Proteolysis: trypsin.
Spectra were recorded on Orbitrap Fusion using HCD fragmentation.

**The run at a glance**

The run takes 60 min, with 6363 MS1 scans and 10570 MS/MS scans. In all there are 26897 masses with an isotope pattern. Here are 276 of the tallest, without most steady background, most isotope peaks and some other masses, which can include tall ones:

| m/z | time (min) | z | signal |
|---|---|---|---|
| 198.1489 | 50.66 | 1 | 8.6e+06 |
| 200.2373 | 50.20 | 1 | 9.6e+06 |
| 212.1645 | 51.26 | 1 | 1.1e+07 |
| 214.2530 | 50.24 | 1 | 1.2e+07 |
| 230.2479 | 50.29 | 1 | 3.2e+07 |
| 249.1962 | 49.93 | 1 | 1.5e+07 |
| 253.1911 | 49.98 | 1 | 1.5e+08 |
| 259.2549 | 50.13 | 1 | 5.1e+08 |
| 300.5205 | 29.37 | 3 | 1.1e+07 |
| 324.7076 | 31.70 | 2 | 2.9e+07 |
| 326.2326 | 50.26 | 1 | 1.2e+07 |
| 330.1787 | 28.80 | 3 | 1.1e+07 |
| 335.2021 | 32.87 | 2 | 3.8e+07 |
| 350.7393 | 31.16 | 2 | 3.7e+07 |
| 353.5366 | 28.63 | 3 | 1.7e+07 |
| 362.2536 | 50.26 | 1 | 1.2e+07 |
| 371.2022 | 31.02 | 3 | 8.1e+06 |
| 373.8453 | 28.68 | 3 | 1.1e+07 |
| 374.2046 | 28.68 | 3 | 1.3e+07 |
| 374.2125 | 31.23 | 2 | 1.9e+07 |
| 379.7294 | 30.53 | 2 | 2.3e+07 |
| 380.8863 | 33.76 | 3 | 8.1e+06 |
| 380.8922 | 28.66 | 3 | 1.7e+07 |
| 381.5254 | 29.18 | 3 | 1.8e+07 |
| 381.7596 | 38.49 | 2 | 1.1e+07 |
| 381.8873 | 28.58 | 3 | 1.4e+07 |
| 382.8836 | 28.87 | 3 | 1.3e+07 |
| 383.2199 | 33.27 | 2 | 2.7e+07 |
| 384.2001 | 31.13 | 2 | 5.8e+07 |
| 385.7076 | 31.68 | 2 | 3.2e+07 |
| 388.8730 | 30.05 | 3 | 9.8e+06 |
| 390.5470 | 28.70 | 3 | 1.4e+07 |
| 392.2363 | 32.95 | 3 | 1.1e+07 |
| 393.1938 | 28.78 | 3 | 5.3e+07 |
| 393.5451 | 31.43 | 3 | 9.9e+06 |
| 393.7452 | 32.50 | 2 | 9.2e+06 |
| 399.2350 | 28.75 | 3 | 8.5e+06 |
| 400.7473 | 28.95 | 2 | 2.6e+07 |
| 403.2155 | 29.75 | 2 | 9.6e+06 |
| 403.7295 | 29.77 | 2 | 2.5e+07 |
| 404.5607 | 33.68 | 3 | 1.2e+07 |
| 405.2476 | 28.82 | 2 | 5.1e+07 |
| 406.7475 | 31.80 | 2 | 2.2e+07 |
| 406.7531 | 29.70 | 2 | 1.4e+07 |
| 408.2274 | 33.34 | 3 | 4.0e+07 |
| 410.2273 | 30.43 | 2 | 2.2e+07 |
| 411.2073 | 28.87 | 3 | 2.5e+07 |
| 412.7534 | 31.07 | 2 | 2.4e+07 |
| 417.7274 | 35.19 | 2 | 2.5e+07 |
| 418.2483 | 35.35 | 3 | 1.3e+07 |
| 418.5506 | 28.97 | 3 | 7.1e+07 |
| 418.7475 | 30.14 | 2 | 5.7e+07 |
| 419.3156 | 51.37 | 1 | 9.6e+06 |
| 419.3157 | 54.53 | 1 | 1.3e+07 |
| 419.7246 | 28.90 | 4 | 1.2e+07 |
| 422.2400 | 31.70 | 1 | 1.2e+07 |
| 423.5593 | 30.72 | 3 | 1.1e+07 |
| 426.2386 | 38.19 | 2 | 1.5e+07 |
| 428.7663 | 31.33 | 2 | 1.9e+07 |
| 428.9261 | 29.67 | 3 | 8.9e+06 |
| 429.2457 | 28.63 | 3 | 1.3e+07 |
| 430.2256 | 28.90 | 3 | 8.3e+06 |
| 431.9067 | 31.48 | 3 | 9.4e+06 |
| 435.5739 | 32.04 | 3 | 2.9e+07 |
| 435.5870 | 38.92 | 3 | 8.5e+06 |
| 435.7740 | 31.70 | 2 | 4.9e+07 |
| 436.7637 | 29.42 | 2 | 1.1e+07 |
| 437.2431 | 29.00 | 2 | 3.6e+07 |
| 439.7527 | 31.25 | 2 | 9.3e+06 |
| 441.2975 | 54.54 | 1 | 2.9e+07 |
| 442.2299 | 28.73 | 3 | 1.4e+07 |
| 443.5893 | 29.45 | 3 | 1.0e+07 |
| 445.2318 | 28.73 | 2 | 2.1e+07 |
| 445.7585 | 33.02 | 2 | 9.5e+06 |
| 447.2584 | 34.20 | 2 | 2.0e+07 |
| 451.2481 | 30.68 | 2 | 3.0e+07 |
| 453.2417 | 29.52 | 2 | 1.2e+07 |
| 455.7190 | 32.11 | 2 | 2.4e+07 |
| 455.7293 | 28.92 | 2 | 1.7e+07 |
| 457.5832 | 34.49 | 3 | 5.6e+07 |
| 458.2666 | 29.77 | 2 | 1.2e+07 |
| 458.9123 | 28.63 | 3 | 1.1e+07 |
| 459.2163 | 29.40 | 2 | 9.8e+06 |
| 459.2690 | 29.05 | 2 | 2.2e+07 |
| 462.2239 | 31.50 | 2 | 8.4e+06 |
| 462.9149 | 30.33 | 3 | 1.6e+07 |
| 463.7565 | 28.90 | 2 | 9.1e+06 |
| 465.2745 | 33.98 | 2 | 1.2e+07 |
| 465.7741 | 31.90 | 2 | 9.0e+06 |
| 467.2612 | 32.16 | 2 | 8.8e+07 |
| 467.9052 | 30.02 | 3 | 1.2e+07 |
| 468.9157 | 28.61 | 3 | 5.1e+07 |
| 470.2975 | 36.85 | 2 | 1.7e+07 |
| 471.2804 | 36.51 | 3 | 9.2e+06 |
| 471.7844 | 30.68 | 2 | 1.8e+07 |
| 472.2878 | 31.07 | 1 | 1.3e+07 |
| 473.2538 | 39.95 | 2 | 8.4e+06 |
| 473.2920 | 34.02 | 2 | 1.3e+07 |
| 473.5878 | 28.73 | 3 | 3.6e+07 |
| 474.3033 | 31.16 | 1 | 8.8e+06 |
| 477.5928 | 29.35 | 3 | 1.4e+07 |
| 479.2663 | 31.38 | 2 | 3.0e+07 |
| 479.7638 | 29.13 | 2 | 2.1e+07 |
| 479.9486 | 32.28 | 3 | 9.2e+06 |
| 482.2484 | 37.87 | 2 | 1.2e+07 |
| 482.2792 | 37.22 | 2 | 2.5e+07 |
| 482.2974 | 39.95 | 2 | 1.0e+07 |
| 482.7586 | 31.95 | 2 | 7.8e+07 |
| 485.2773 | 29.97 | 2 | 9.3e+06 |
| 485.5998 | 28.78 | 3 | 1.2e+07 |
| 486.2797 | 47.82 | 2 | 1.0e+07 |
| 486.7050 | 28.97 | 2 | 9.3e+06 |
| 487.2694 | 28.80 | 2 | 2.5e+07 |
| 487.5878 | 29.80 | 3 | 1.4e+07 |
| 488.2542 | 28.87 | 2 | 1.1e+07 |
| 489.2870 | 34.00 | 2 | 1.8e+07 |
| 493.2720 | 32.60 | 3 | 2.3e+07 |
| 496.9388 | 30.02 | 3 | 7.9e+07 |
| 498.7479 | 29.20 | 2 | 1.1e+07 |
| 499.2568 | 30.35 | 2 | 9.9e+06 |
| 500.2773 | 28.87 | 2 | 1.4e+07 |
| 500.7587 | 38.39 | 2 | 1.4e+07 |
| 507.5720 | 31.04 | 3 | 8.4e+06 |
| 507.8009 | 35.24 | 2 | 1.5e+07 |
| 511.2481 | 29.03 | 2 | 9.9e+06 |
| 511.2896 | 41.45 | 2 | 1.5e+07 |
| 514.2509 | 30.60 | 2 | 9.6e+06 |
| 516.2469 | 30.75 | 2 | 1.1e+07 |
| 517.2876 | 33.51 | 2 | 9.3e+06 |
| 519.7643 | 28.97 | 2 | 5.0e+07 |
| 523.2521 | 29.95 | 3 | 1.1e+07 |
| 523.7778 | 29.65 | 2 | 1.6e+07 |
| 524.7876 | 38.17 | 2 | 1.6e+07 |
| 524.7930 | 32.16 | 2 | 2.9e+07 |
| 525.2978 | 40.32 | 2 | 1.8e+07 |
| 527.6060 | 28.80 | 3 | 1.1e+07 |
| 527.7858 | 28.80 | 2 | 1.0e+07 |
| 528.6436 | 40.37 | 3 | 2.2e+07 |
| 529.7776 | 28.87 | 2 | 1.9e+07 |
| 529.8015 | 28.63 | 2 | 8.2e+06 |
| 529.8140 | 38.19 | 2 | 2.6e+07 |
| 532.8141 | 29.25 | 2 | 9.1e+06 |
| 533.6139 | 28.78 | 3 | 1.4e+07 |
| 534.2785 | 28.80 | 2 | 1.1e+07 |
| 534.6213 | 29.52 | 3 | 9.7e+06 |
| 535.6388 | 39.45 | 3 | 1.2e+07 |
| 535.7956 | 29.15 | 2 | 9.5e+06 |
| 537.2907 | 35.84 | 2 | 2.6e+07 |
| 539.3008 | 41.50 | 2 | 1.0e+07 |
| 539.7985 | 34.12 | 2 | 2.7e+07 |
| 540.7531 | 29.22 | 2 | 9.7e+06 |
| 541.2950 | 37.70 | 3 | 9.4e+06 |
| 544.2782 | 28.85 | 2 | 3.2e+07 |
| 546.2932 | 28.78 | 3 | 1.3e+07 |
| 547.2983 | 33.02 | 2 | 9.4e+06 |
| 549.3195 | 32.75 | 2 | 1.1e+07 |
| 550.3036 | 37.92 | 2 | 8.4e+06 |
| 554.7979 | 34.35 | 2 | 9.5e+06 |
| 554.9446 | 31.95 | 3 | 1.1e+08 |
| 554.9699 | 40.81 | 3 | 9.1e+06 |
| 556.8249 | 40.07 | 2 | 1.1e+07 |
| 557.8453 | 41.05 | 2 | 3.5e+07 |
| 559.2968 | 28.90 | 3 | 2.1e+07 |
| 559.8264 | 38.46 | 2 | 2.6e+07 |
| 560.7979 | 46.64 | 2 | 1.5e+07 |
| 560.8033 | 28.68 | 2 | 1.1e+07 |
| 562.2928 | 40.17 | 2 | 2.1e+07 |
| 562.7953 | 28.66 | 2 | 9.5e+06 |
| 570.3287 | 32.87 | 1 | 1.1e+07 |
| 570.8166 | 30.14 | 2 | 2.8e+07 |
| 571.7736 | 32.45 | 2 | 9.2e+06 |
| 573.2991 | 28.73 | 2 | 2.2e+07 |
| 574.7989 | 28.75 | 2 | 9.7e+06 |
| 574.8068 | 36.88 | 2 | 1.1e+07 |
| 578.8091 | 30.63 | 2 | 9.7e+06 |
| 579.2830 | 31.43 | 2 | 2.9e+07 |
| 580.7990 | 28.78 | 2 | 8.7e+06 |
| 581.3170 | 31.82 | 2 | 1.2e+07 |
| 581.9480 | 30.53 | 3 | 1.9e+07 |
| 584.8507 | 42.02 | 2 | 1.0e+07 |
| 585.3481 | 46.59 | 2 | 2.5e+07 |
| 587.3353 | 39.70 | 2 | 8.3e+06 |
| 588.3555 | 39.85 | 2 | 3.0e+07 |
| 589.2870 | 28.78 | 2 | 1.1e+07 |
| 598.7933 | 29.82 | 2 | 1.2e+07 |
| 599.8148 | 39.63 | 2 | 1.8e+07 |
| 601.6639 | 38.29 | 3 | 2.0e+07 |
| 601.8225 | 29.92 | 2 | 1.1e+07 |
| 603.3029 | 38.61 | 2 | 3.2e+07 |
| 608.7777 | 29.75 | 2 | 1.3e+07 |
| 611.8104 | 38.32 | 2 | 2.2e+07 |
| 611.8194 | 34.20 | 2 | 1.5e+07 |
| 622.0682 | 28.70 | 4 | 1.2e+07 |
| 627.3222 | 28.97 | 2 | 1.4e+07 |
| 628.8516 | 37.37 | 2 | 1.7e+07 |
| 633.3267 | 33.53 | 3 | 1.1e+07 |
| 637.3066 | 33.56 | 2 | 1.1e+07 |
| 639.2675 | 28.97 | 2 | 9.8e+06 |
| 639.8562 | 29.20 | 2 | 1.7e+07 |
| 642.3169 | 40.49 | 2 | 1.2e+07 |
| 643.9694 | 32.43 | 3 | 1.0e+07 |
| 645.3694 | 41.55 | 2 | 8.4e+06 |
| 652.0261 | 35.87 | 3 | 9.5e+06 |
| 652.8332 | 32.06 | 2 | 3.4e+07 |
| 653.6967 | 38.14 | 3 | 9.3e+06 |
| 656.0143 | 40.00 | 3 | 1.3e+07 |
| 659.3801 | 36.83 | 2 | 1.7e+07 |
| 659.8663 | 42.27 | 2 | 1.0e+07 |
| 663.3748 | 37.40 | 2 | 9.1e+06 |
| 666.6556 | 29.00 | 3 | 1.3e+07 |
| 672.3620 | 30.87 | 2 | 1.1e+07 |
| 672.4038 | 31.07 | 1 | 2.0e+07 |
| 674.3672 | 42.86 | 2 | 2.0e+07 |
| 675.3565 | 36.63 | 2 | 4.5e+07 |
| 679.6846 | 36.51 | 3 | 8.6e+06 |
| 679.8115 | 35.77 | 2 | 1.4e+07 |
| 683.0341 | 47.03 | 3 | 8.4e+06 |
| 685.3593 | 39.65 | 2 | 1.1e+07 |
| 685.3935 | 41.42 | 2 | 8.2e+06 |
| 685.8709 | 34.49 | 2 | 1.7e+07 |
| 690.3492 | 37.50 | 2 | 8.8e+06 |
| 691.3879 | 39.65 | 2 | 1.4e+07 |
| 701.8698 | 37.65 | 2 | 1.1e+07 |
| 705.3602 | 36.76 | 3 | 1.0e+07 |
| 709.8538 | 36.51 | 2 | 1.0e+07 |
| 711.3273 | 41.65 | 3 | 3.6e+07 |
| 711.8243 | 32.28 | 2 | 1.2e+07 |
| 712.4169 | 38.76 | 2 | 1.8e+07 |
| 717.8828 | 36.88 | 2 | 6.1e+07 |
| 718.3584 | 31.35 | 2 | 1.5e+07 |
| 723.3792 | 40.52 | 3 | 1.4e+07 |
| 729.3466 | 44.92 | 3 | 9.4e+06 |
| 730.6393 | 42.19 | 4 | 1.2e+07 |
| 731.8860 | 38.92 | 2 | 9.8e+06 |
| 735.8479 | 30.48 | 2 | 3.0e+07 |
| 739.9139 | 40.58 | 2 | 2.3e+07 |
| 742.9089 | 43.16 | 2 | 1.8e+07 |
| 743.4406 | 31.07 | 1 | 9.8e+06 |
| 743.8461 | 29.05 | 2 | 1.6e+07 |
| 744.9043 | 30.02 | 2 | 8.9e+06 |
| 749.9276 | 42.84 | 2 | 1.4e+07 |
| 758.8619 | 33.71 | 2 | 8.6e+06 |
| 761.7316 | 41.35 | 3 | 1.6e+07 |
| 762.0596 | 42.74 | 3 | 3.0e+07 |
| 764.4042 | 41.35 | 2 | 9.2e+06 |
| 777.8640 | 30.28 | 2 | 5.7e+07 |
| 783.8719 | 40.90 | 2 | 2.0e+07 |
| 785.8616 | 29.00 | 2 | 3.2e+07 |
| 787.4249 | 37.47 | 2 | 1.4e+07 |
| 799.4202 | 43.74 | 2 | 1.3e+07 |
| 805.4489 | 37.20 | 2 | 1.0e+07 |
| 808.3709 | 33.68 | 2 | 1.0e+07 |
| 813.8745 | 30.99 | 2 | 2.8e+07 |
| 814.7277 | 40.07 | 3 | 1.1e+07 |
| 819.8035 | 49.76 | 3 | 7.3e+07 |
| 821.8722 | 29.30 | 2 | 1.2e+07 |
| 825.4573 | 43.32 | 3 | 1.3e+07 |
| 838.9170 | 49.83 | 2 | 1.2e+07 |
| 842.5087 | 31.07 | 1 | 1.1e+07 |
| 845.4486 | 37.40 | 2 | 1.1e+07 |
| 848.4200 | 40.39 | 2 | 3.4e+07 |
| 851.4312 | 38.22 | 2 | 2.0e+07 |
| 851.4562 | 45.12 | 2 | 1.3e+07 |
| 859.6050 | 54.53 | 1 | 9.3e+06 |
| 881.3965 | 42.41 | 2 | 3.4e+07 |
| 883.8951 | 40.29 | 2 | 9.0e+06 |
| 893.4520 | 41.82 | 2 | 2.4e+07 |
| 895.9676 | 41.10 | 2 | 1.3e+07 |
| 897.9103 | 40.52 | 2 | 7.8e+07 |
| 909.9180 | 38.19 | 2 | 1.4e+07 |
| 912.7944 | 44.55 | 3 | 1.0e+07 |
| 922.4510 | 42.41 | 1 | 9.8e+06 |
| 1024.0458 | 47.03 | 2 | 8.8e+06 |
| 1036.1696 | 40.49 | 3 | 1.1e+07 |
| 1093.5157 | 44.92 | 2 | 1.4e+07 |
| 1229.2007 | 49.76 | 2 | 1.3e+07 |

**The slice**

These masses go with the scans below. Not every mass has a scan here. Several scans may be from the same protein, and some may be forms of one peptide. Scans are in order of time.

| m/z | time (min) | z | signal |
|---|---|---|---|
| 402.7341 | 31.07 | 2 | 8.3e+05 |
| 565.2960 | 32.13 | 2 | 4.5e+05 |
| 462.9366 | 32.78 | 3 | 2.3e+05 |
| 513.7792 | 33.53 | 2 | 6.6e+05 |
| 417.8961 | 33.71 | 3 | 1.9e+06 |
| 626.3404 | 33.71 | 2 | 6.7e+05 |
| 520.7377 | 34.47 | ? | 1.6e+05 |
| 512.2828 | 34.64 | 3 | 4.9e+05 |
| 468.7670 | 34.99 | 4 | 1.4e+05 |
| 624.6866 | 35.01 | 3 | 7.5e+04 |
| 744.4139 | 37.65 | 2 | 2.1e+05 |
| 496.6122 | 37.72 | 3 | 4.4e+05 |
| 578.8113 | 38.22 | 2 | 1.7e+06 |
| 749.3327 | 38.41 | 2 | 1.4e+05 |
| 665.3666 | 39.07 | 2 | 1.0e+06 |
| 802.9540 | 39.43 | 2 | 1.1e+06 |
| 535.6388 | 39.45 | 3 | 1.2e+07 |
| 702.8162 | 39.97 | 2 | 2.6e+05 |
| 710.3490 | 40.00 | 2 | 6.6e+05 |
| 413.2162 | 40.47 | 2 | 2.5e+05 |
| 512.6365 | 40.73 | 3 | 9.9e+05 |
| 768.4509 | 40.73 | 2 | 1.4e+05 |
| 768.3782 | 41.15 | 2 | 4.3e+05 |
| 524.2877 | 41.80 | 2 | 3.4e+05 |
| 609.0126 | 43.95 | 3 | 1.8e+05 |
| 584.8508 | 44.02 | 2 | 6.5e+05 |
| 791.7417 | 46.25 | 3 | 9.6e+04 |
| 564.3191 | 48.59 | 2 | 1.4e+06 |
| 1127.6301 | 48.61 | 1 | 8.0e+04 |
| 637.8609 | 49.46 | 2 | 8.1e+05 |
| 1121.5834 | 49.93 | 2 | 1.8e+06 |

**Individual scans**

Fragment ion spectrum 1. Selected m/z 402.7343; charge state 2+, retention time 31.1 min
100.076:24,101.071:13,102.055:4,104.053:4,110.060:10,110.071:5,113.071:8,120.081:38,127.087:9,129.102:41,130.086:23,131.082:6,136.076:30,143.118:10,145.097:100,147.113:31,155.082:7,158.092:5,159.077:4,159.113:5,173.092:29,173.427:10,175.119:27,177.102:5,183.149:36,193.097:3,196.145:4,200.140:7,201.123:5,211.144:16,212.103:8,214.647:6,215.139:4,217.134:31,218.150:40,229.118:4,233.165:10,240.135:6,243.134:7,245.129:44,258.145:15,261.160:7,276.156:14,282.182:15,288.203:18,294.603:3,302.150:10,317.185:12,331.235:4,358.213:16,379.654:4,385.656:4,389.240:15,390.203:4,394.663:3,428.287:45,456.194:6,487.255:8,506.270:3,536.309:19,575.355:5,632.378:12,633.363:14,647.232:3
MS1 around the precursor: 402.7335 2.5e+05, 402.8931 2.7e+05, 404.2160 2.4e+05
Putative peptide: ATGFPIAK
Reliability: 0.95
Explained peaks:
147.113 y1+
218.150 y2+
331.235 y3+
428.287 y4+
214.647 y4++
575.355 y5+
632.378 y6+
173.092 b2+
129.102 y1-H2O+
130.086 y1-NH3+
200.140 y2-H2O+
201.123 y2-NH3+
358.213 y7-H2O++
155.082 b2-H2O+
212.103 b3-H2O+
145.097 a2+
282.182 int(PIA)
302.150 int(GFP)
120.081 imm F

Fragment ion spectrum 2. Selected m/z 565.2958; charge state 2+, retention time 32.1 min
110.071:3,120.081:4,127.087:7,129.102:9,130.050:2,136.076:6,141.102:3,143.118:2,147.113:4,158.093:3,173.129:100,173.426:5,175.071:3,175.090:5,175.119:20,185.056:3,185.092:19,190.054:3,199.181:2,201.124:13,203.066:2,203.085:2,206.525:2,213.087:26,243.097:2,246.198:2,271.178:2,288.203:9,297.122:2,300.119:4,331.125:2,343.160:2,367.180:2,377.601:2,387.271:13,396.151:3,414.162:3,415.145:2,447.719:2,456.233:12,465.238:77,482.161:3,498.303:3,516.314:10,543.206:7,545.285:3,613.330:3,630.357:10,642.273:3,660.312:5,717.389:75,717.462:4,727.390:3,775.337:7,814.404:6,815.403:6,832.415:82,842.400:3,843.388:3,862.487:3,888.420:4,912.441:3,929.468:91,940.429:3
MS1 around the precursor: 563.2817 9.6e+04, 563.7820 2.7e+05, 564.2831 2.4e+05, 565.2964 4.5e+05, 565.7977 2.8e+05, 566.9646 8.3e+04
Putative peptide: SLPDSNEVLR
Reliability: 0.99
Explained peaks:
175.119 y1+
288.203 y2+
387.271 y3+
516.314 y4+
630.357 y5+
717.389 y6+
832.415 y7+
929.468 y8+
465.238 y8++
201.124 b2+
158.093 y1-NH3+
271.178 y2-NH3+
498.303 y4-H2O+
613.330 y5-NH3+
814.404 y7-H2O+
912.441 y8-NH3+
456.233 y8-H2O++
173.129 a2+
175.071 int(DS-CO)
185.056 int(DS-H2O)
185.092 int(PD-CO)
203.066 int(DS)
213.087 int(PD)
300.119 int(PDS)
331.125 int(SNE)
343.160 int(NEV)
414.162 int(PDSN)
543.206 int(PDSNE)
642.273 int(PDSNEV)

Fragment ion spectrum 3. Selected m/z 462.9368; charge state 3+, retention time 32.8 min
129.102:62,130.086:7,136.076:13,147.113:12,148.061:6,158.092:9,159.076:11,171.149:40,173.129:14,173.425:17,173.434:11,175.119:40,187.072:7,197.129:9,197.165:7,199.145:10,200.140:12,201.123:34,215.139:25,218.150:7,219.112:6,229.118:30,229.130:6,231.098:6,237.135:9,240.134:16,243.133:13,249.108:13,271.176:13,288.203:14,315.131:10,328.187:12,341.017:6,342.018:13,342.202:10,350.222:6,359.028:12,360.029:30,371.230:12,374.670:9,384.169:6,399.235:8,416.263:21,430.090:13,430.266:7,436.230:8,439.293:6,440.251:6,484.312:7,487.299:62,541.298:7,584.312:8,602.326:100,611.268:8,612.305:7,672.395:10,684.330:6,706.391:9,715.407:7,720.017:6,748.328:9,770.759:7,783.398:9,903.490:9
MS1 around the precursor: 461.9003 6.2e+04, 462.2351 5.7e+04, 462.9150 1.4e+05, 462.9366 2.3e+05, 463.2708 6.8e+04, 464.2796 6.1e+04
Putative peptide: LEKLTSIDAQLR
Reliability: 0.99
Explained peaks:
175.119 y1+
288.203 y2+
416.263 y3+
487.299 y4+
602.326 y5+
715.407 y6+
903.490 y8+
243.133 b2+
371.230 b3+
484.312 b4+
672.395 b6+
158.092 y1-NH3+
271.176 y2-NH3+
399.235 y3-NH3+
584.312 y5-H2O+
328.187 b6-NH3++
541.298 b10-H2O++
215.139 a2+
315.131 int(DAQ)
430.266 int(KLTS)

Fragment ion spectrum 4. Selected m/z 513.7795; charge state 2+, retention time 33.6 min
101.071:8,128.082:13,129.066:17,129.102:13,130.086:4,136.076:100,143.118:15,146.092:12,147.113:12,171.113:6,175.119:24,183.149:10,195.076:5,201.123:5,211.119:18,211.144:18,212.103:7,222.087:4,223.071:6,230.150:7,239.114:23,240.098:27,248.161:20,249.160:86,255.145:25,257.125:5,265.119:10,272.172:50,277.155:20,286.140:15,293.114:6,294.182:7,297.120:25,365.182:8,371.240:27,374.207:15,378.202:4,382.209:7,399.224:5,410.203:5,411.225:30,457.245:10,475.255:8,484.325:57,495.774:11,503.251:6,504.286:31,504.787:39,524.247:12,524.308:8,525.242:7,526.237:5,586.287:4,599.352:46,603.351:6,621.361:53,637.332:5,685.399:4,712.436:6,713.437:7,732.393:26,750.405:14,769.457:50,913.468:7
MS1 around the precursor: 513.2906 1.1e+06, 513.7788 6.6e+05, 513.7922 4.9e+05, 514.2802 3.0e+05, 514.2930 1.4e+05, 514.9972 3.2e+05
Putative peptide: LYEPLYTK
Reliability: 0.99
Explained peaks:
147.113 y1+
248.161 y2+
411.225 y3+
524.308 y4+
621.361 y5+
750.405 y6+
913.468 y7+
277.155 b2+
503.251 b4+
129.102 y1-H2O+
130.086 y1-NH3+
230.150 y2-H2O+
603.351 y5-H2O+
732.393 y6-H2O+
249.160 a2+
378.202 a3+
475.255 a4+
374.207 int(PLY)
136.076 imm Y

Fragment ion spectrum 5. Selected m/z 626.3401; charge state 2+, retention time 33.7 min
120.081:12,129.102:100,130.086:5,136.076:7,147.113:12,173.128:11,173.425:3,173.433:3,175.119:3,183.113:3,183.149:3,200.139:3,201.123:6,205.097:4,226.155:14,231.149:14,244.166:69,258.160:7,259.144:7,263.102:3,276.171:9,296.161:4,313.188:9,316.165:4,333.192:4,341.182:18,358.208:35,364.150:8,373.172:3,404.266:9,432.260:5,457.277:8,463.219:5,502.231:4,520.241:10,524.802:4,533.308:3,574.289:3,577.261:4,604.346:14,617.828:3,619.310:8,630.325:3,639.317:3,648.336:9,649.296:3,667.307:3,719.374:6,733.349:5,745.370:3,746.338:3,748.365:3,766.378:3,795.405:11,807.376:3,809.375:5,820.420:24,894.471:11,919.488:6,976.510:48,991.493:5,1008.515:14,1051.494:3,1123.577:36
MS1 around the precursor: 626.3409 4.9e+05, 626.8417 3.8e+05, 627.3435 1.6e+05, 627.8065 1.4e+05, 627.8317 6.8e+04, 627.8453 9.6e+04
Putative peptide: KFGVTDFVNPK
Reliability: 0.99
Explained peaks:
147.113 y1+
244.166 y2+
358.208 y3+
457.277 y4+
604.346 y5+
719.374 y6+
820.420 y7+
919.488 y8+
976.510 y9+
1123.577 y10+
276.171 b2+
333.192 b3+
432.260 b4+
533.308 b5+
648.336 b6+
795.405 b7+
894.471 b8+
1008.515 b9+
129.102 y1-H2O+
130.086 y1-NH3+
226.155 y2-H2O+
341.182 y3-NH3+
258.160 b2-H2O+
259.144 b2-NH3+
316.165 b3-NH3+
630.325 b6-H2O+
991.493 b9-NH3+
404.266 a4+
617.828 precursor-NH3++
173.128 int(VT-CO)
183.113 int(VT-H2O)
201.123 int(VT)
205.097 int(FG)
263.102 int(DF)
364.150 int(TDF)
373.172 int(GVTD)
463.219 int(VTDF)
120.081 imm F

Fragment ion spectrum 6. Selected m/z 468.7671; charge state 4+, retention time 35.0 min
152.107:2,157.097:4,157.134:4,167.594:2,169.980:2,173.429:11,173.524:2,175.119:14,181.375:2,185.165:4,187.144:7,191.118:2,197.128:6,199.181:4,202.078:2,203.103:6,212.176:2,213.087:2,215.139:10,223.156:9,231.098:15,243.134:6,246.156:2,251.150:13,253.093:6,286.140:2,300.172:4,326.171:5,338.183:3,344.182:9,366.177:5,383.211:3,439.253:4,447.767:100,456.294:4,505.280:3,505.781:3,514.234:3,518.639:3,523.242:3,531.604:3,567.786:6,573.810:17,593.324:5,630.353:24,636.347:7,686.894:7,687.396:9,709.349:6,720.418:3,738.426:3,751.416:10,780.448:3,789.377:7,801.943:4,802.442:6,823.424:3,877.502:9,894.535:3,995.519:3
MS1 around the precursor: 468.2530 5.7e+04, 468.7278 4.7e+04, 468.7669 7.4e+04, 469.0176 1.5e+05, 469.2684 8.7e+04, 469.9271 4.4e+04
Putative peptide: GLVTEIIHDPGRGAPLAR
Reliability: 0.99
Explained peaks:
175.119 y1+
246.156 y2+
456.294 y4+
894.535 y9+
447.767 y9++
505.280 y10++
573.810 y11++
630.353 y12++
686.894 y13++
751.416 y14++
801.943 y15++
780.448 y8-NH3+
877.502 y9-NH3+
439.253 y9-NH3++
636.347 b12-NH3++
203.103 int(TE-CO)
213.087 int(DP)
215.139 int(EI-CO)
223.156 int(IH-CO)
231.098 int(TE)
243.134 int(EI)
251.150 int(IH)
253.093 int(HD)
326.171 int(TEI-H2O)
344.182 int(TEI)
366.177 int(IHD)
505.781 y10++ M+1
687.396 y13++ M+1
802.442 y15++ M+1

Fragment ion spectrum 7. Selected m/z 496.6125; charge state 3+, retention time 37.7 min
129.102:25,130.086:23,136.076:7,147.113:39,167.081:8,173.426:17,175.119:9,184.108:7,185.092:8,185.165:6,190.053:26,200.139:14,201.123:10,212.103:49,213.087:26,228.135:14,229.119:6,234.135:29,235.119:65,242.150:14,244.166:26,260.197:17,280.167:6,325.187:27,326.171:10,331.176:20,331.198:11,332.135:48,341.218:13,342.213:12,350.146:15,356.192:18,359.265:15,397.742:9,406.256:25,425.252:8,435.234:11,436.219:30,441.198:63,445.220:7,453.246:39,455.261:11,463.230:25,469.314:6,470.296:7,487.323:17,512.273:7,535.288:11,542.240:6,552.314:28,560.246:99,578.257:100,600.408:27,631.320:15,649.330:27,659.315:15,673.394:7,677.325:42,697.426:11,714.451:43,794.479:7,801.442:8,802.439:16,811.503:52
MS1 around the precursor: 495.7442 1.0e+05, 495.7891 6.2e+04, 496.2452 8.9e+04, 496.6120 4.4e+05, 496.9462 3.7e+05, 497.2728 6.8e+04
Putative peptide: HPDIDVPNLQVIK
Reliability: 0.99
Explained peaks:
147.113 y1+
260.197 y2+
359.265 y3+
487.323 y4+
244.166 y4++
600.408 y5+
714.451 y6+
811.503 y7+
406.256 y7++
235.119 b2+
350.146 b3+
463.230 b4+
578.257 b5+
677.325 b6+
129.102 y1-H2O+
130.086 y1-NH3+
469.314 y4-H2O+
470.296 y4-NH3+
697.426 y6-NH3+
794.479 y7-NH3+
397.742 y7-NH3++
332.135 b3-H2O+
445.220 b4-H2O+
560.246 b5-H2O+
659.315 b6-H2O+
435.234 a4+
649.330 a6+
184.108 int(PN-CO)
185.092 int(PD-CO)
200.139 int(NL-CO)
201.123 int(DI-CO)
212.103 int(PN)
213.087 int(PD)
228.135 int(NL)
229.119 int(DI)
242.150 int(LQ)
325.187 int(PNL)
326.171 int(PDI)
341.218 int(LQV)
356.192 int(NLQ)
441.198 int(PDID)
453.246 int(PNLQ)
455.261 int(NLQV)
552.314 int(PNLQV)

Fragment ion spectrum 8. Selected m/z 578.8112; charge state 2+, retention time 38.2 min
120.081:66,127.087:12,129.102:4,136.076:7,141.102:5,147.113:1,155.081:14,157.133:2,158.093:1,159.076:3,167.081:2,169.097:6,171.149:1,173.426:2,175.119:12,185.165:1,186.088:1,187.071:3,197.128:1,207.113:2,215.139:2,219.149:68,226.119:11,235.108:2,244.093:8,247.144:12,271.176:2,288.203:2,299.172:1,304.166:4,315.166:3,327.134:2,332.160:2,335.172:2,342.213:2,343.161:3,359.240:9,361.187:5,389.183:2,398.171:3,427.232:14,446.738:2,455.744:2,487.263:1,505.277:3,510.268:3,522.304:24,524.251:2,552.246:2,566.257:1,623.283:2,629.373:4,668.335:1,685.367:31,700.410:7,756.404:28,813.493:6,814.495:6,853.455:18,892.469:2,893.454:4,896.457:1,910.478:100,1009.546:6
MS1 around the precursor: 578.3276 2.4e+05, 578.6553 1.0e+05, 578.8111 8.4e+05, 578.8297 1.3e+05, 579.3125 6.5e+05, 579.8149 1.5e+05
Putative peptide: FVGPAYYAIR
Reliability: 0.99
Explained peaks:
175.119 y1+
288.203 y2+
359.240 y3+
522.304 y4+
685.367 y5+
756.404 y6+
853.455 y7+
427.232 y7++
910.478 y8+
455.744 y8++
1009.546 y9+
505.277 y9++
247.144 b2+
304.166 b3+
158.093 y1-NH3+
271.176 y2-NH3+
342.213 y3-NH3+
668.335 y5-NH3+
893.454 y8-NH3+
219.149 a2+
127.087 int(GP-CO)
141.102 int(PA-CO)
155.081 int(GP)
169.097 int(PA)
207.113 int(AY-CO)
226.119 int(GPA)
235.108 int(AY)
327.134 int(YY)
332.160 int(PAY)
389.183 int(GPAY)
398.171 int(AYY)
566.257 int(PAYYA)
120.081 imm F
136.076 imm Y

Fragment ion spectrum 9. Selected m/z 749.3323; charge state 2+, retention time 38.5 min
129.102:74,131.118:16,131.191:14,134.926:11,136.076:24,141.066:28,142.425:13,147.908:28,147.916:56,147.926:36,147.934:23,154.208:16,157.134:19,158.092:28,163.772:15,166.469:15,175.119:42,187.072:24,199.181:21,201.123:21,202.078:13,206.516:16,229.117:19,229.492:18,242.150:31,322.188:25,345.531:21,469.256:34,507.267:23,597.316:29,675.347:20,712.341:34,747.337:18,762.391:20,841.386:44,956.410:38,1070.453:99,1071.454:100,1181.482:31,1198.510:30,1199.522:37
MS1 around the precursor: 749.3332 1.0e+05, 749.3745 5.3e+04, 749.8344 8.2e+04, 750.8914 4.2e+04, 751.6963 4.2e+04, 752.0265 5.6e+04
Putative peptide: ADLQNDEDQFFR
Reliability: 0.99
Explained peaks:
175.119 y1+
322.188 y2+
469.256 y3+
597.316 y4+
712.341 y5+
841.386 y6+
956.410 y7+
1070.453 y8+
1198.510 y9+
187.072 b2+
158.092 y1-NH3+
1181.482 y9-NH3+
1071.454 y8+ M+1
1199.522 y9+ M+1

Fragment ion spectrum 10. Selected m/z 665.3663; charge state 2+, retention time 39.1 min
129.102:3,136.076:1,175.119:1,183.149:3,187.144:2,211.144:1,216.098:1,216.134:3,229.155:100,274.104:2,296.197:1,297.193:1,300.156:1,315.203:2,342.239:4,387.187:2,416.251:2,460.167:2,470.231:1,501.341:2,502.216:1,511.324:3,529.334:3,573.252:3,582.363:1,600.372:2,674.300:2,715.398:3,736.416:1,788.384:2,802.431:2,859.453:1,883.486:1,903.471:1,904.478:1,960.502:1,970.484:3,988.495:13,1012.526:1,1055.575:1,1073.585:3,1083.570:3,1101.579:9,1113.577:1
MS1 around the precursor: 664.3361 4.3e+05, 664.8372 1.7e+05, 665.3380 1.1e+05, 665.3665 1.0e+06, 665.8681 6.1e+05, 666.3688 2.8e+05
Putative peptide: SKVTIADSGEIPL
Reliability: 0.99
Explained peaks:
229.155 y2+
342.239 y3+
216.134 b2+
315.203 b3+
416.251 b4+
529.334 b5+
600.372 b6+
715.398 b7+
802.431 b8+
859.453 b9+
988.495 b10+
1101.579 b11+
211.144 y2-H2O+
297.193 b3-H2O+
511.324 b5-H2O+
582.363 b6-H2O+
970.484 b10-H2O+
1083.570 b11-H2O+
501.341 a5+
960.502 a10+
1073.585 a11+
274.104 int(ADS)
300.156 int(IAD)
387.187 int(IADS)

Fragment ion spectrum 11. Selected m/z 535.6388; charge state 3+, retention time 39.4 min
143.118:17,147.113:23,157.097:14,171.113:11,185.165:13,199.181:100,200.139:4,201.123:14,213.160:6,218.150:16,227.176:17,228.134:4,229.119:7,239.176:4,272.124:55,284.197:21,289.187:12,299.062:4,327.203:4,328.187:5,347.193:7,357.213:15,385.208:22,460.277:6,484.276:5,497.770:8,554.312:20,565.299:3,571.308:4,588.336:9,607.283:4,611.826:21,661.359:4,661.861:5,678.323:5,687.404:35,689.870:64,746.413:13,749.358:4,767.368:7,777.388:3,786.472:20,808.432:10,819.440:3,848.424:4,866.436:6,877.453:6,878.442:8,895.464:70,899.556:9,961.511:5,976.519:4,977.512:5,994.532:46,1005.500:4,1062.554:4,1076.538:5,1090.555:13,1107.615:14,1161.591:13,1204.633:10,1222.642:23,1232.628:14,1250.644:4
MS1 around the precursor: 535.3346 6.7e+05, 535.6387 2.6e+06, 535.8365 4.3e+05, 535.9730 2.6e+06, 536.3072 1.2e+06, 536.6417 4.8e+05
Putative peptide: IIGVDLVSSRFEAAK
Reliability: 0.99
Explained peaks:
147.113 y1+
218.150 y2+
289.187 y3+
565.299 y5+
808.432 y7+
895.464 y8+
994.532 y9+
497.770 y9++
1107.615 y10+
554.312 y10++
1222.642 y11+
611.826 y11++
661.359 y12++
689.870 y13++
746.413 y14++
227.176 b2+
284.197 b3+
200.139 y2-H2O+
201.123 y2-NH3+
877.453 y8-H2O+
878.442 y8-NH3+
976.519 y9-H2O+
977.512 y9-NH3+
1204.633 y11-H2O+
199.181 a2+
143.118 int(IG-CO)
157.097 int(GV)
171.113 int(IG)
185.165 int(LV-CO)
213.160 int(LV)
229.119 int(DL)
272.124 int(GVD)
328.187 int(VDL)
385.208 int(IGVD)
661.861 y12++ M+1

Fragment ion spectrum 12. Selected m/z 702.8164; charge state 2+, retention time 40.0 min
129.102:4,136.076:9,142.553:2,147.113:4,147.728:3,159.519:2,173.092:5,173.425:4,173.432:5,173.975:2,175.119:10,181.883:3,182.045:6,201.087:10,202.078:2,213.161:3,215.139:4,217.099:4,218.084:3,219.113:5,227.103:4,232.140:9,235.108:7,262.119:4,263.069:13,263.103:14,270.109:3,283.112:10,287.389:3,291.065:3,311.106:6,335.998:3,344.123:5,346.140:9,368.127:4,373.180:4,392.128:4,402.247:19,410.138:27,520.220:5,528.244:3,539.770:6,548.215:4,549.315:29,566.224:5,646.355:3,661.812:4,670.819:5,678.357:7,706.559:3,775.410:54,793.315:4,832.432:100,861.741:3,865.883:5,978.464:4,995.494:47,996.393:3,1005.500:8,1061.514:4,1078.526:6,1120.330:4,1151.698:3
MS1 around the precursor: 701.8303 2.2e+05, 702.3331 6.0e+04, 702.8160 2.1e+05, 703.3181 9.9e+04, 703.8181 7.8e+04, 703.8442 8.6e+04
Putative peptide: FDM(ox)YGPEFGLGR
Reliability: 0.99
Explained peaks:
175.119 y1+
232.140 y2+
402.247 y4+
549.315 y5+
678.357 y6+
775.410 y7+
832.432 y8+
995.494 y9+
263.103 b2+
410.138 b3+
978.464 y9-NH3+
1078.526 y10-CH4SO+
346.140 b3-CH4SO+
392.128 b3-H2O+
566.224 b5-CH4SO+
235.108 a2+
670.819 precursor-CH4SO++
227.103 int(PE)
263.069 int(DM(ox))
283.112 int(M(ox)Y-CO)
311.106 int(M(ox)Y)
368.127 int(M(ox)YG)
136.076 imm Y

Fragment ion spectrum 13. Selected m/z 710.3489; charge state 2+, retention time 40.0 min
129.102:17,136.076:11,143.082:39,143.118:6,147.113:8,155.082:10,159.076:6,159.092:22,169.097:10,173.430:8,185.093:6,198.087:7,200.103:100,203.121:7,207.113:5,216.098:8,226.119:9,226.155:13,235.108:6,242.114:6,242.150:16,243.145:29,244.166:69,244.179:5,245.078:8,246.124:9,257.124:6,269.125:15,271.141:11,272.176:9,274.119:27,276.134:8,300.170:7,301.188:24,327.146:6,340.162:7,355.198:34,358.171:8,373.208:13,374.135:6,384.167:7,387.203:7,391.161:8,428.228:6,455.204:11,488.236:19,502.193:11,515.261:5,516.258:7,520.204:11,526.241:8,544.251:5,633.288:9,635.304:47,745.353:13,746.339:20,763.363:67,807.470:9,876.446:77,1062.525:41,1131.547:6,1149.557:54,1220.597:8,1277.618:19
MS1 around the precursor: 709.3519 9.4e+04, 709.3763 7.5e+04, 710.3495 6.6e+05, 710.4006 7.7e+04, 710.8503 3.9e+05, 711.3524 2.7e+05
Putative peptide: AAGASWIQFDEPK
Reliability: 0.99
Explained peaks:
147.113 y1+
244.166 y2+
373.208 y3+
488.236 y4+
635.304 y5+
763.363 y6+
876.446 y7+
1062.525 y8+
1149.557 y9+
1220.597 y10+
1277.618 y11+
143.082 b2+
200.103 b3+
271.141 b4+
358.171 b5+
544.251 b6+
129.102 y1-H2O+
226.155 y2-H2O+
355.198 y3-H2O+
745.353 y6-H2O+
746.339 y6-NH3+
1131.547 y9-H2O+
340.162 b5-H2O+
526.241 b6-H2O+
243.145 a4+
516.258 a6+
159.076 int(AS)
198.087 int(GAS-H2O)
216.098 int(GAS)
242.150 int(IQ)
245.078 int(DE)
246.124 int(SW-CO)
272.176 int(WI-CO)
274.119 int(SW)
276.134 int(QF)
300.170 int(WI)
387.203 int(SWI)
391.161 int(QFD)
428.228 int(WIQ)
515.261 int(SWIQ)
520.204 int(QFDE)
159.092 imm W

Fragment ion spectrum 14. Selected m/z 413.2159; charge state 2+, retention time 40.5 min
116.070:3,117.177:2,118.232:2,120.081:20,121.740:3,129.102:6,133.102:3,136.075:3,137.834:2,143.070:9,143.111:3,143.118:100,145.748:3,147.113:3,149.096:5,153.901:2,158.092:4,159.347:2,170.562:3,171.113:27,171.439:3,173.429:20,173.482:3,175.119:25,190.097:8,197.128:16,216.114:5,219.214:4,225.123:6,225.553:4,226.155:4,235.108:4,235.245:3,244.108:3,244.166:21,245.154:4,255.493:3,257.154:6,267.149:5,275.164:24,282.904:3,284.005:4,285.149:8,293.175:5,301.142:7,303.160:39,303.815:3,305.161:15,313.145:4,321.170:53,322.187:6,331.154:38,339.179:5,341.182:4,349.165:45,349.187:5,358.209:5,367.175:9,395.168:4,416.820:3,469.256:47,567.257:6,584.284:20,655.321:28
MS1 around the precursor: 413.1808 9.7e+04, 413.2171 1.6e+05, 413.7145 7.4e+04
Putative peptide: LGADFFR
Reliability: 0.95
Explained peaks:
175.119 y1+
322.187 y2+
469.256 y3+
584.284 y4+
655.321 y5+
171.113 b2+
158.092 y1-NH3+
305.161 y2-NH3+
567.257 y4-NH3+
143.118 a2+
120.081 imm F

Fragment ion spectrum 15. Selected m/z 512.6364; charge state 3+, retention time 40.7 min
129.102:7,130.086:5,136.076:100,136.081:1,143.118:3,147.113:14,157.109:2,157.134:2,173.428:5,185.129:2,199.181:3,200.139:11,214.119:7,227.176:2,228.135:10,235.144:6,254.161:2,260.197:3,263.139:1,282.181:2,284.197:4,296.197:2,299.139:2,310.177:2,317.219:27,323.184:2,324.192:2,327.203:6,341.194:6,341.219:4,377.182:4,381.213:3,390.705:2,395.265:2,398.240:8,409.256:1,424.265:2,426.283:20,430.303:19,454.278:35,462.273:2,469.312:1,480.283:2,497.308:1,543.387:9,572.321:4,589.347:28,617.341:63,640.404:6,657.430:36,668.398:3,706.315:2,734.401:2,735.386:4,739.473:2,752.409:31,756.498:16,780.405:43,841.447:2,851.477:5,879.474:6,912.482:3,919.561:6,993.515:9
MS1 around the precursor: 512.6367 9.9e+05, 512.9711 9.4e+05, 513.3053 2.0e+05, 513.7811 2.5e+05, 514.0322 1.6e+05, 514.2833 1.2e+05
Putative peptide: RPSLYYVNLIGIK
Reliability: 0.99
Explained peaks:
147.113 y1+
260.197 y2+
317.219 y3+
430.303 y4+
543.387 y5+
657.430 y6+
756.498 y7+
919.561 y8+
254.161 b2+
341.194 b3+
454.278 b4+
617.341 b5+
780.405 b6+
390.705 b6++
879.474 b7+
993.515 b8+
129.102 y1-H2O+
130.086 y1-NH3+
640.404 y6-NH3+
739.473 y7-NH3+
323.184 b3-H2O+
426.283 a4+
589.347 a5+
752.409 a6+
851.477 a7+
199.181 int(LI-CO)
200.139 int(NL-CO)
214.119 int(VN)
227.176 int(LI)
228.135 int(NL)
235.144 int(YV-CO)
263.139 int(YV)
284.197 int(LIG)
327.203 int(VNL)
341.219 int(NLI)
377.182 int(YVN)
398.240 int(NLIG)
136.076 imm Y

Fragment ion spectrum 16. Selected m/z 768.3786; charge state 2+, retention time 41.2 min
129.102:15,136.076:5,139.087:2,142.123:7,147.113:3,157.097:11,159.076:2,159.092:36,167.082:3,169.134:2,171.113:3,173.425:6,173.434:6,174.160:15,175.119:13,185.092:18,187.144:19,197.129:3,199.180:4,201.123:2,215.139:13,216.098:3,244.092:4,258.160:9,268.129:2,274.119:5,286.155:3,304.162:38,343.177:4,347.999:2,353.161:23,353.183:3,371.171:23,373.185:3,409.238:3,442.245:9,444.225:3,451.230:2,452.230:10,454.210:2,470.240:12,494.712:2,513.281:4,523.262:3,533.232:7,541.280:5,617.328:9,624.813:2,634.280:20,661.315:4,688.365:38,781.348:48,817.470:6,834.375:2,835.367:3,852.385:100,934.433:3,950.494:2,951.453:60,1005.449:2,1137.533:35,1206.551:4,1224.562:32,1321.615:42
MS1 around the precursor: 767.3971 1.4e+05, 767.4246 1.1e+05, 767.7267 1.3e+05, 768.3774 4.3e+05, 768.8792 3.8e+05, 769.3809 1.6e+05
Putative peptide: ITPSWVAFTNDER
Reliability: 0.99
Explained peaks:
175.119 y1+
304.162 y2+
533.232 y4+
634.280 y5+
781.348 y6+
852.385 y7+
951.453 y8+
1137.533 y9+
1224.562 y10+
1321.615 y11+
661.315 y11++
215.139 b2+
834.375 y7-H2O+
934.433 y8-NH3+
1206.551 y10-H2O+
197.129 b2-H2O+
187.144 a2+
157.097 int(PS-CO)
167.082 int(PS-H2O)
171.113 int(VA)
185.092 int(PS)
216.098 int(TN)
258.160 int(WV-CO)
274.119 int(SW)
286.155 int(WV)
353.161 int(PSW-H2O)
371.171 int(PSW)
373.185 int(SWV)
444.225 int(SWVA)
470.240 int(PSWV)
541.280 int(PSWVA)
159.092 imm W

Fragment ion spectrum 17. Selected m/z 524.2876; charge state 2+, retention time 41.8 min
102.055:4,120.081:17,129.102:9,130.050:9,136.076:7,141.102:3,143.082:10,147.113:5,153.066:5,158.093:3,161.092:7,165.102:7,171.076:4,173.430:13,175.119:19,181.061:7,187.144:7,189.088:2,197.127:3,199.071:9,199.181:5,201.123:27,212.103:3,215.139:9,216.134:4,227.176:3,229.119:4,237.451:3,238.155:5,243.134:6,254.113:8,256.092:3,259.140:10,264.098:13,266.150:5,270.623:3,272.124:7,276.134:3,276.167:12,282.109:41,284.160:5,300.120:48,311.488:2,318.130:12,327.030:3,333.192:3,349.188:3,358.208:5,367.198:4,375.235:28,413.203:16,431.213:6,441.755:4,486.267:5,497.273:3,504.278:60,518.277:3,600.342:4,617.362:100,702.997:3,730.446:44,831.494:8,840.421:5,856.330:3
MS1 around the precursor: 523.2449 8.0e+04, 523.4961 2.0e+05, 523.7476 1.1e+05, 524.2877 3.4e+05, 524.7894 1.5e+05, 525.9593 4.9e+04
Putative peptide: (ac)-SSTLLEVTR
Reliability: 0.99
Explained peaks:
175.119 y1+
276.167 y2+
375.235 y3+
504.278 y4+
617.362 y5+
730.446 y6+
831.494 y7+
130.050 b1+
318.130 b3+
431.213 b4+
158.093 y1-NH3+
259.140 y2-NH3+
358.208 y3-NH3+
486.267 y4-H2O+
199.071 b2-H2O+
300.120 b3-H2O+
413.203 b4-H2O+
102.055 a1+
189.088 a2+
187.144 int(TL-CO)
197.127 int(TL-H2O)
199.181 int(LL-CO)
201.123 int(VT)
215.139 int(TL)
227.176 int(LL)
229.119 int(EV)
243.134 int(LE)

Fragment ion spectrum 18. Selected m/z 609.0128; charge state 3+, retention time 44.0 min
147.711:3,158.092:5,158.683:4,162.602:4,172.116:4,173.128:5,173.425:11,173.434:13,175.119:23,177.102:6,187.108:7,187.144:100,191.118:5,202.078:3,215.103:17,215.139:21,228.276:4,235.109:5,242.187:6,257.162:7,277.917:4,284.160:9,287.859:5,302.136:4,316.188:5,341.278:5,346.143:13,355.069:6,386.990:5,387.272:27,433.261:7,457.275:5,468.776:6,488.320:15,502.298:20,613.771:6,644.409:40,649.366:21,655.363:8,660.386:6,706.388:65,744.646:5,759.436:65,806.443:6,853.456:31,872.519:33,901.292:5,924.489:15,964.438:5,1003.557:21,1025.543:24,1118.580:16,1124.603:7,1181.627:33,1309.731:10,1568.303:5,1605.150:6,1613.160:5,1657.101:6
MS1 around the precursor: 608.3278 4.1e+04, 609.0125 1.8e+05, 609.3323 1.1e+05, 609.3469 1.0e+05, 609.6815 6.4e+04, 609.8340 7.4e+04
Putative peptide: TLTSLKGVTAFGFDLVR
Reliability: 0.99
Explained peaks:
175.119 y1+
387.272 y3+
502.298 y4+
649.366 y5+
706.388 y6+
853.456 y7+
924.489 y8+
1025.543 y9+
1124.603 y10+
1181.627 y11+
1309.731 y12+
655.363 y12++
215.139 b2+
316.188 b3+
158.092 y1-NH3+
257.162 y2-NH3+
187.144 a2+
242.187 int(LK)

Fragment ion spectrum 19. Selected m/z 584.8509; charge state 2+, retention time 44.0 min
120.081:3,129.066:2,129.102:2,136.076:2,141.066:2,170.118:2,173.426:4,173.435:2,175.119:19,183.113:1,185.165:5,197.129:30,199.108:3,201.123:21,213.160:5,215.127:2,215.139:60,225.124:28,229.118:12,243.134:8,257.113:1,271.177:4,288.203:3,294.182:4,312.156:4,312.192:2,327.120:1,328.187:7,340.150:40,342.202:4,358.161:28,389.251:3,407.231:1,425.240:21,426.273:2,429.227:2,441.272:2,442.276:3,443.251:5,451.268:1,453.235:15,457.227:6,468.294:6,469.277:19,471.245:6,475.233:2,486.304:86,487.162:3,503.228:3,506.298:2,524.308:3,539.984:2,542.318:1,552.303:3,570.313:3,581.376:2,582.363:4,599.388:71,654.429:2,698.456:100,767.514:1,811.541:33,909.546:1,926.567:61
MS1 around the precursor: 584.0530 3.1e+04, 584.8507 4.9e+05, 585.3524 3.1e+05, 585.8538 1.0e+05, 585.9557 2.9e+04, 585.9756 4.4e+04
Putative peptide: ELDIVIPTIR
Reliability: 0.99
Explained peaks:
175.119 y1+
288.203 y2+
389.251 y3+
486.304 y4+
599.388 y5+
698.456 y6+
811.541 y7+
926.567 y8+
243.134 b2+
358.161 b3+
471.245 b4+
570.313 b5+
271.177 y2-NH3+
468.294 y4-H2O+
469.277 y4-NH3+
581.376 y5-H2O+
582.363 y5-NH3+
909.546 y8-NH3+
225.124 b2-H2O+
340.150 b3-H2O+
453.235 b4-H2O+
552.303 b5-H2O+
215.139 a2+
443.251 a4+
542.318 a5+
185.165 int(IV-CO)
199.108 int(PT)
201.123 int(LD-CO)
213.160 int(IV)
229.118 int(LD)
294.182 int(IPT-H2O)
312.192 int(IPT)
328.187 int(DIV)
342.202 int(LDI)
441.272 int(LDIV)

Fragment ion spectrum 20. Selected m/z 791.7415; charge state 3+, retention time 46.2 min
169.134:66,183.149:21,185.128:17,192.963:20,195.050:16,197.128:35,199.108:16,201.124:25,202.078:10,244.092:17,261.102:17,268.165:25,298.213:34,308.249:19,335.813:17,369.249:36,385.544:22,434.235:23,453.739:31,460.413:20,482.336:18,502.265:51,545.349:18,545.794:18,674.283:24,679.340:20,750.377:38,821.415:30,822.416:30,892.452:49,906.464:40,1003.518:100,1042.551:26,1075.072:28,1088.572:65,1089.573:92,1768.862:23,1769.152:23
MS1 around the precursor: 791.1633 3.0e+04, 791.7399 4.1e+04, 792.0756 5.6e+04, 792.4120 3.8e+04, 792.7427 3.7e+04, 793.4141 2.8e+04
Putative peptide: LALALGDENAVSMPVAAAANEAFK
Reliability: 0.90
Explained peaks:
679.340 y6+
750.377 y7+
821.415 y8+
892.452 y9+
1088.572 y11+
185.128 b2+
298.213 b3+
369.249 b4+
482.336 b5+
268.165 int(PVA)
822.416 y8+ M+1

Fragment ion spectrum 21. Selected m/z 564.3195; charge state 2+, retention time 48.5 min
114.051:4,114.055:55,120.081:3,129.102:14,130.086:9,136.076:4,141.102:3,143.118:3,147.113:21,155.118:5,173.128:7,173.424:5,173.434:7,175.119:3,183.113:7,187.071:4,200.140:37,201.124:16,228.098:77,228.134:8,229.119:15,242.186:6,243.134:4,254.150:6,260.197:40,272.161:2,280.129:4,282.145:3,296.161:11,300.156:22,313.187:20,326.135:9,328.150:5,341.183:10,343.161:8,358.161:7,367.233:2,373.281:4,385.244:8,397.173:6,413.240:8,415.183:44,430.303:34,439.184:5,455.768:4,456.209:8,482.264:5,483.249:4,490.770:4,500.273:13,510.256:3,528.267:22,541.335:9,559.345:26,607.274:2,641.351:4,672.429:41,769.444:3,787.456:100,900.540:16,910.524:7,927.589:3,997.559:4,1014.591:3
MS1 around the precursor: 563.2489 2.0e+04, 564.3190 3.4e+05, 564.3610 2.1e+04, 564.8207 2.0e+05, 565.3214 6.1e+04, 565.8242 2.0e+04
Putative peptide: (ac)-ANIDIEGILK
Reliability: 0.99
Explained peaks:
147.113 y1+
260.197 y2+
373.281 y3+
430.303 y4+
559.345 y5+
672.429 y6+
787.456 y7+
900.540 y8+
1014.591 y9+
114.055 b1+
228.098 b2+
341.183 b3+
456.209 b4+
129.102 y1-H2O+
130.086 y1-NH3+
242.186 y2-H2O+
541.335 y5-H2O+
769.444 y7-H2O+
997.559 y9-NH3+
439.184 b4-NH3+
313.187 a3+
187.071 int(EG)
200.140 int(NI-CO)
201.124 int(ID-CO)
228.134 int(NI)
229.119 int(ID)
243.134 int(IE)
282.145 int(IEG-H2O)
300.156 int(IEG)
343.161 int(NID)
358.161 int(DIE)
413.240 int(IEGI)
415.183 int(DIEG)

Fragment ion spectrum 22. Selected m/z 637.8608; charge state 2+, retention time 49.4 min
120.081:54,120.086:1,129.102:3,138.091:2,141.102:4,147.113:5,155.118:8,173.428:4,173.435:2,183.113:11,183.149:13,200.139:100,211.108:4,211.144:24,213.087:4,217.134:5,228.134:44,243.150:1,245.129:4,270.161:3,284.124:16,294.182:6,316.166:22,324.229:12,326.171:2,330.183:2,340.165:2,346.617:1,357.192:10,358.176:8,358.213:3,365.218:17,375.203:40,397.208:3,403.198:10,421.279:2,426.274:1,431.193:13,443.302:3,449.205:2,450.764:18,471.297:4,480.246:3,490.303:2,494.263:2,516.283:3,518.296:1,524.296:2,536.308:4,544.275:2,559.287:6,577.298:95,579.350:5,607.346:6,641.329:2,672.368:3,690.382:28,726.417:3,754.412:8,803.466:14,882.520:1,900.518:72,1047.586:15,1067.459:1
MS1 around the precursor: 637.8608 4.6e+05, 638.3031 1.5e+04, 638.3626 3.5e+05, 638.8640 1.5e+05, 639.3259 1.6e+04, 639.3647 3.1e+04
Putative peptide: NLFPLLPDAFK
Reliability: 0.99
Explained peaks:
147.113 y1+
294.182 y2+
365.218 y3+
480.246 y4+
577.298 y5+
690.382 y6+
803.466 y7+
900.518 y8+
450.764 y8++
1047.586 y9+
524.296 y9++
228.134 b2+
375.203 b3+
129.102 y1-H2O+
559.287 y5-H2O+
672.368 y6-H2O+
211.108 b2-NH3+
357.192 b3-H2O+
358.176 b3-NH3+
200.139 a2+
183.149 int(PL-CO)
211.144 int(PL)
213.087 int(PD)
217.134 int(FP-CO)
245.129 int(FP)
284.124 int(PDA)
324.229 int(PLL)
326.171 int(LPD)
358.213 int(LFP)
397.208 int(LPDA)
421.279 int(PLLP)
431.193 int(PDAF)
471.297 int(LFPL)
536.308 int(PLLPD)
607.346 int(PLLPDA)
120.081 imm F

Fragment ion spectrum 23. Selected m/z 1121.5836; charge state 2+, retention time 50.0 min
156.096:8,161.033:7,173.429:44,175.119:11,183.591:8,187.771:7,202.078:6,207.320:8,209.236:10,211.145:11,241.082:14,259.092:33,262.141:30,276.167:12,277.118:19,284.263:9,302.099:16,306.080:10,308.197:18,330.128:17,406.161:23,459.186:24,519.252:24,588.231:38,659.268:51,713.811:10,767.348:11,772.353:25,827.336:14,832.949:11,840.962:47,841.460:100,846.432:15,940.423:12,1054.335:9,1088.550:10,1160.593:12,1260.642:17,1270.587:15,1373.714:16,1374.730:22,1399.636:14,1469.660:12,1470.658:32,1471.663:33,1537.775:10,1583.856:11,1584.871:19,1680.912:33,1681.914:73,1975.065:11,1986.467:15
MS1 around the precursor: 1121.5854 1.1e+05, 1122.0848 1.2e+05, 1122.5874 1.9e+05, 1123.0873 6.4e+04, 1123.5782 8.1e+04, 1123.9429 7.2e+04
Putative peptide: FEDGLPPILTALEVLDN(deam)QTR
Reliability: 0.65
Other candidates: FEDGLPPILTALEVLDNQ(deam)TR 0.35
Positional isomers that this scan does not fully resolve.
Explained peaks (best match):
175.119 y1+
276.167 y2+
519.252 y4+
846.432 y7+
1088.550 y9+
1260.642 y11+
1373.714 y12+
1583.856 y14+
1680.912 y15+
840.962 y15++
277.118 b2+
302.099 int(EDG)
308.197 int(LPP)
1584.871 y14+ M+1

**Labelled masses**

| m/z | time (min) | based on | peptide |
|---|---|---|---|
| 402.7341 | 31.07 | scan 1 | ATGFPIAK |
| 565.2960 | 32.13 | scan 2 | SLPDSNEVLR |
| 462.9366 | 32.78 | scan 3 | LEKLTSIDAQLR |
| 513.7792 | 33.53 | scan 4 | LYEPLYTK |
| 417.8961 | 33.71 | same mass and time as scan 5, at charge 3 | KFGVTDFVNPK |
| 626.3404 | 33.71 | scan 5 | KFGVTDFVNPK |
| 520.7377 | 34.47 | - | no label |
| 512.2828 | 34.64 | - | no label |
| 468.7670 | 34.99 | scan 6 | GLVTEIIHDPGRGAPLAR |
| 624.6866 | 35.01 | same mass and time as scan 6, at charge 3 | GLVTEIIHDPGRGAPLAR |
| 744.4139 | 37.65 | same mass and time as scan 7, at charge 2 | HPDIDVPNLQVIK |
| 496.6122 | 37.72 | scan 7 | HPDIDVPNLQVIK |
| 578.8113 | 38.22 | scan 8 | FVGPAYYAIR |
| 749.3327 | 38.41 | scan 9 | ADLQNDEDQFFR |
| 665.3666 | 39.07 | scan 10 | SKVTIADSGEIPL |
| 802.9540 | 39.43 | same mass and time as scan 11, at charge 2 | IIGVDLVSSRFEAAK |
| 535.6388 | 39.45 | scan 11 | IIGVDLVSSRFEAAK |
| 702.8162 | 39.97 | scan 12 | FDM(ox)YGPEFGLGR |
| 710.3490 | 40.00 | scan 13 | AAGASWIQFDEPK |
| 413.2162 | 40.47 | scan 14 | LGADFFR |
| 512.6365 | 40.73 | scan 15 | RPSLYYVNLIGIK |
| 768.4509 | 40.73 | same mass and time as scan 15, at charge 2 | RPSLYYVNLIGIK |
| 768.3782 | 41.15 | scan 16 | ITPSWVAFTNDER |
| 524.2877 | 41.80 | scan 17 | (ac)-SSTLLEVTR |
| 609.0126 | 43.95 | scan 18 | TLTSLKGVTAFGFDLVR |
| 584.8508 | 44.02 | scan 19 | ELDIVIPTIR |
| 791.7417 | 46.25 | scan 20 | LALALGDENAVSMPVAAAANEAFK |
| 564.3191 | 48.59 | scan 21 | (ac)-ANIDIEGILK |
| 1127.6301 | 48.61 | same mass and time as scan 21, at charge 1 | (ac)-ANIDIEGILK |
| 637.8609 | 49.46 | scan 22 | NLFPLLPDAFK |
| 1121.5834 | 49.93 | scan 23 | FEDGLPPILTALEVLDN(deam)QTR (site uncertain) |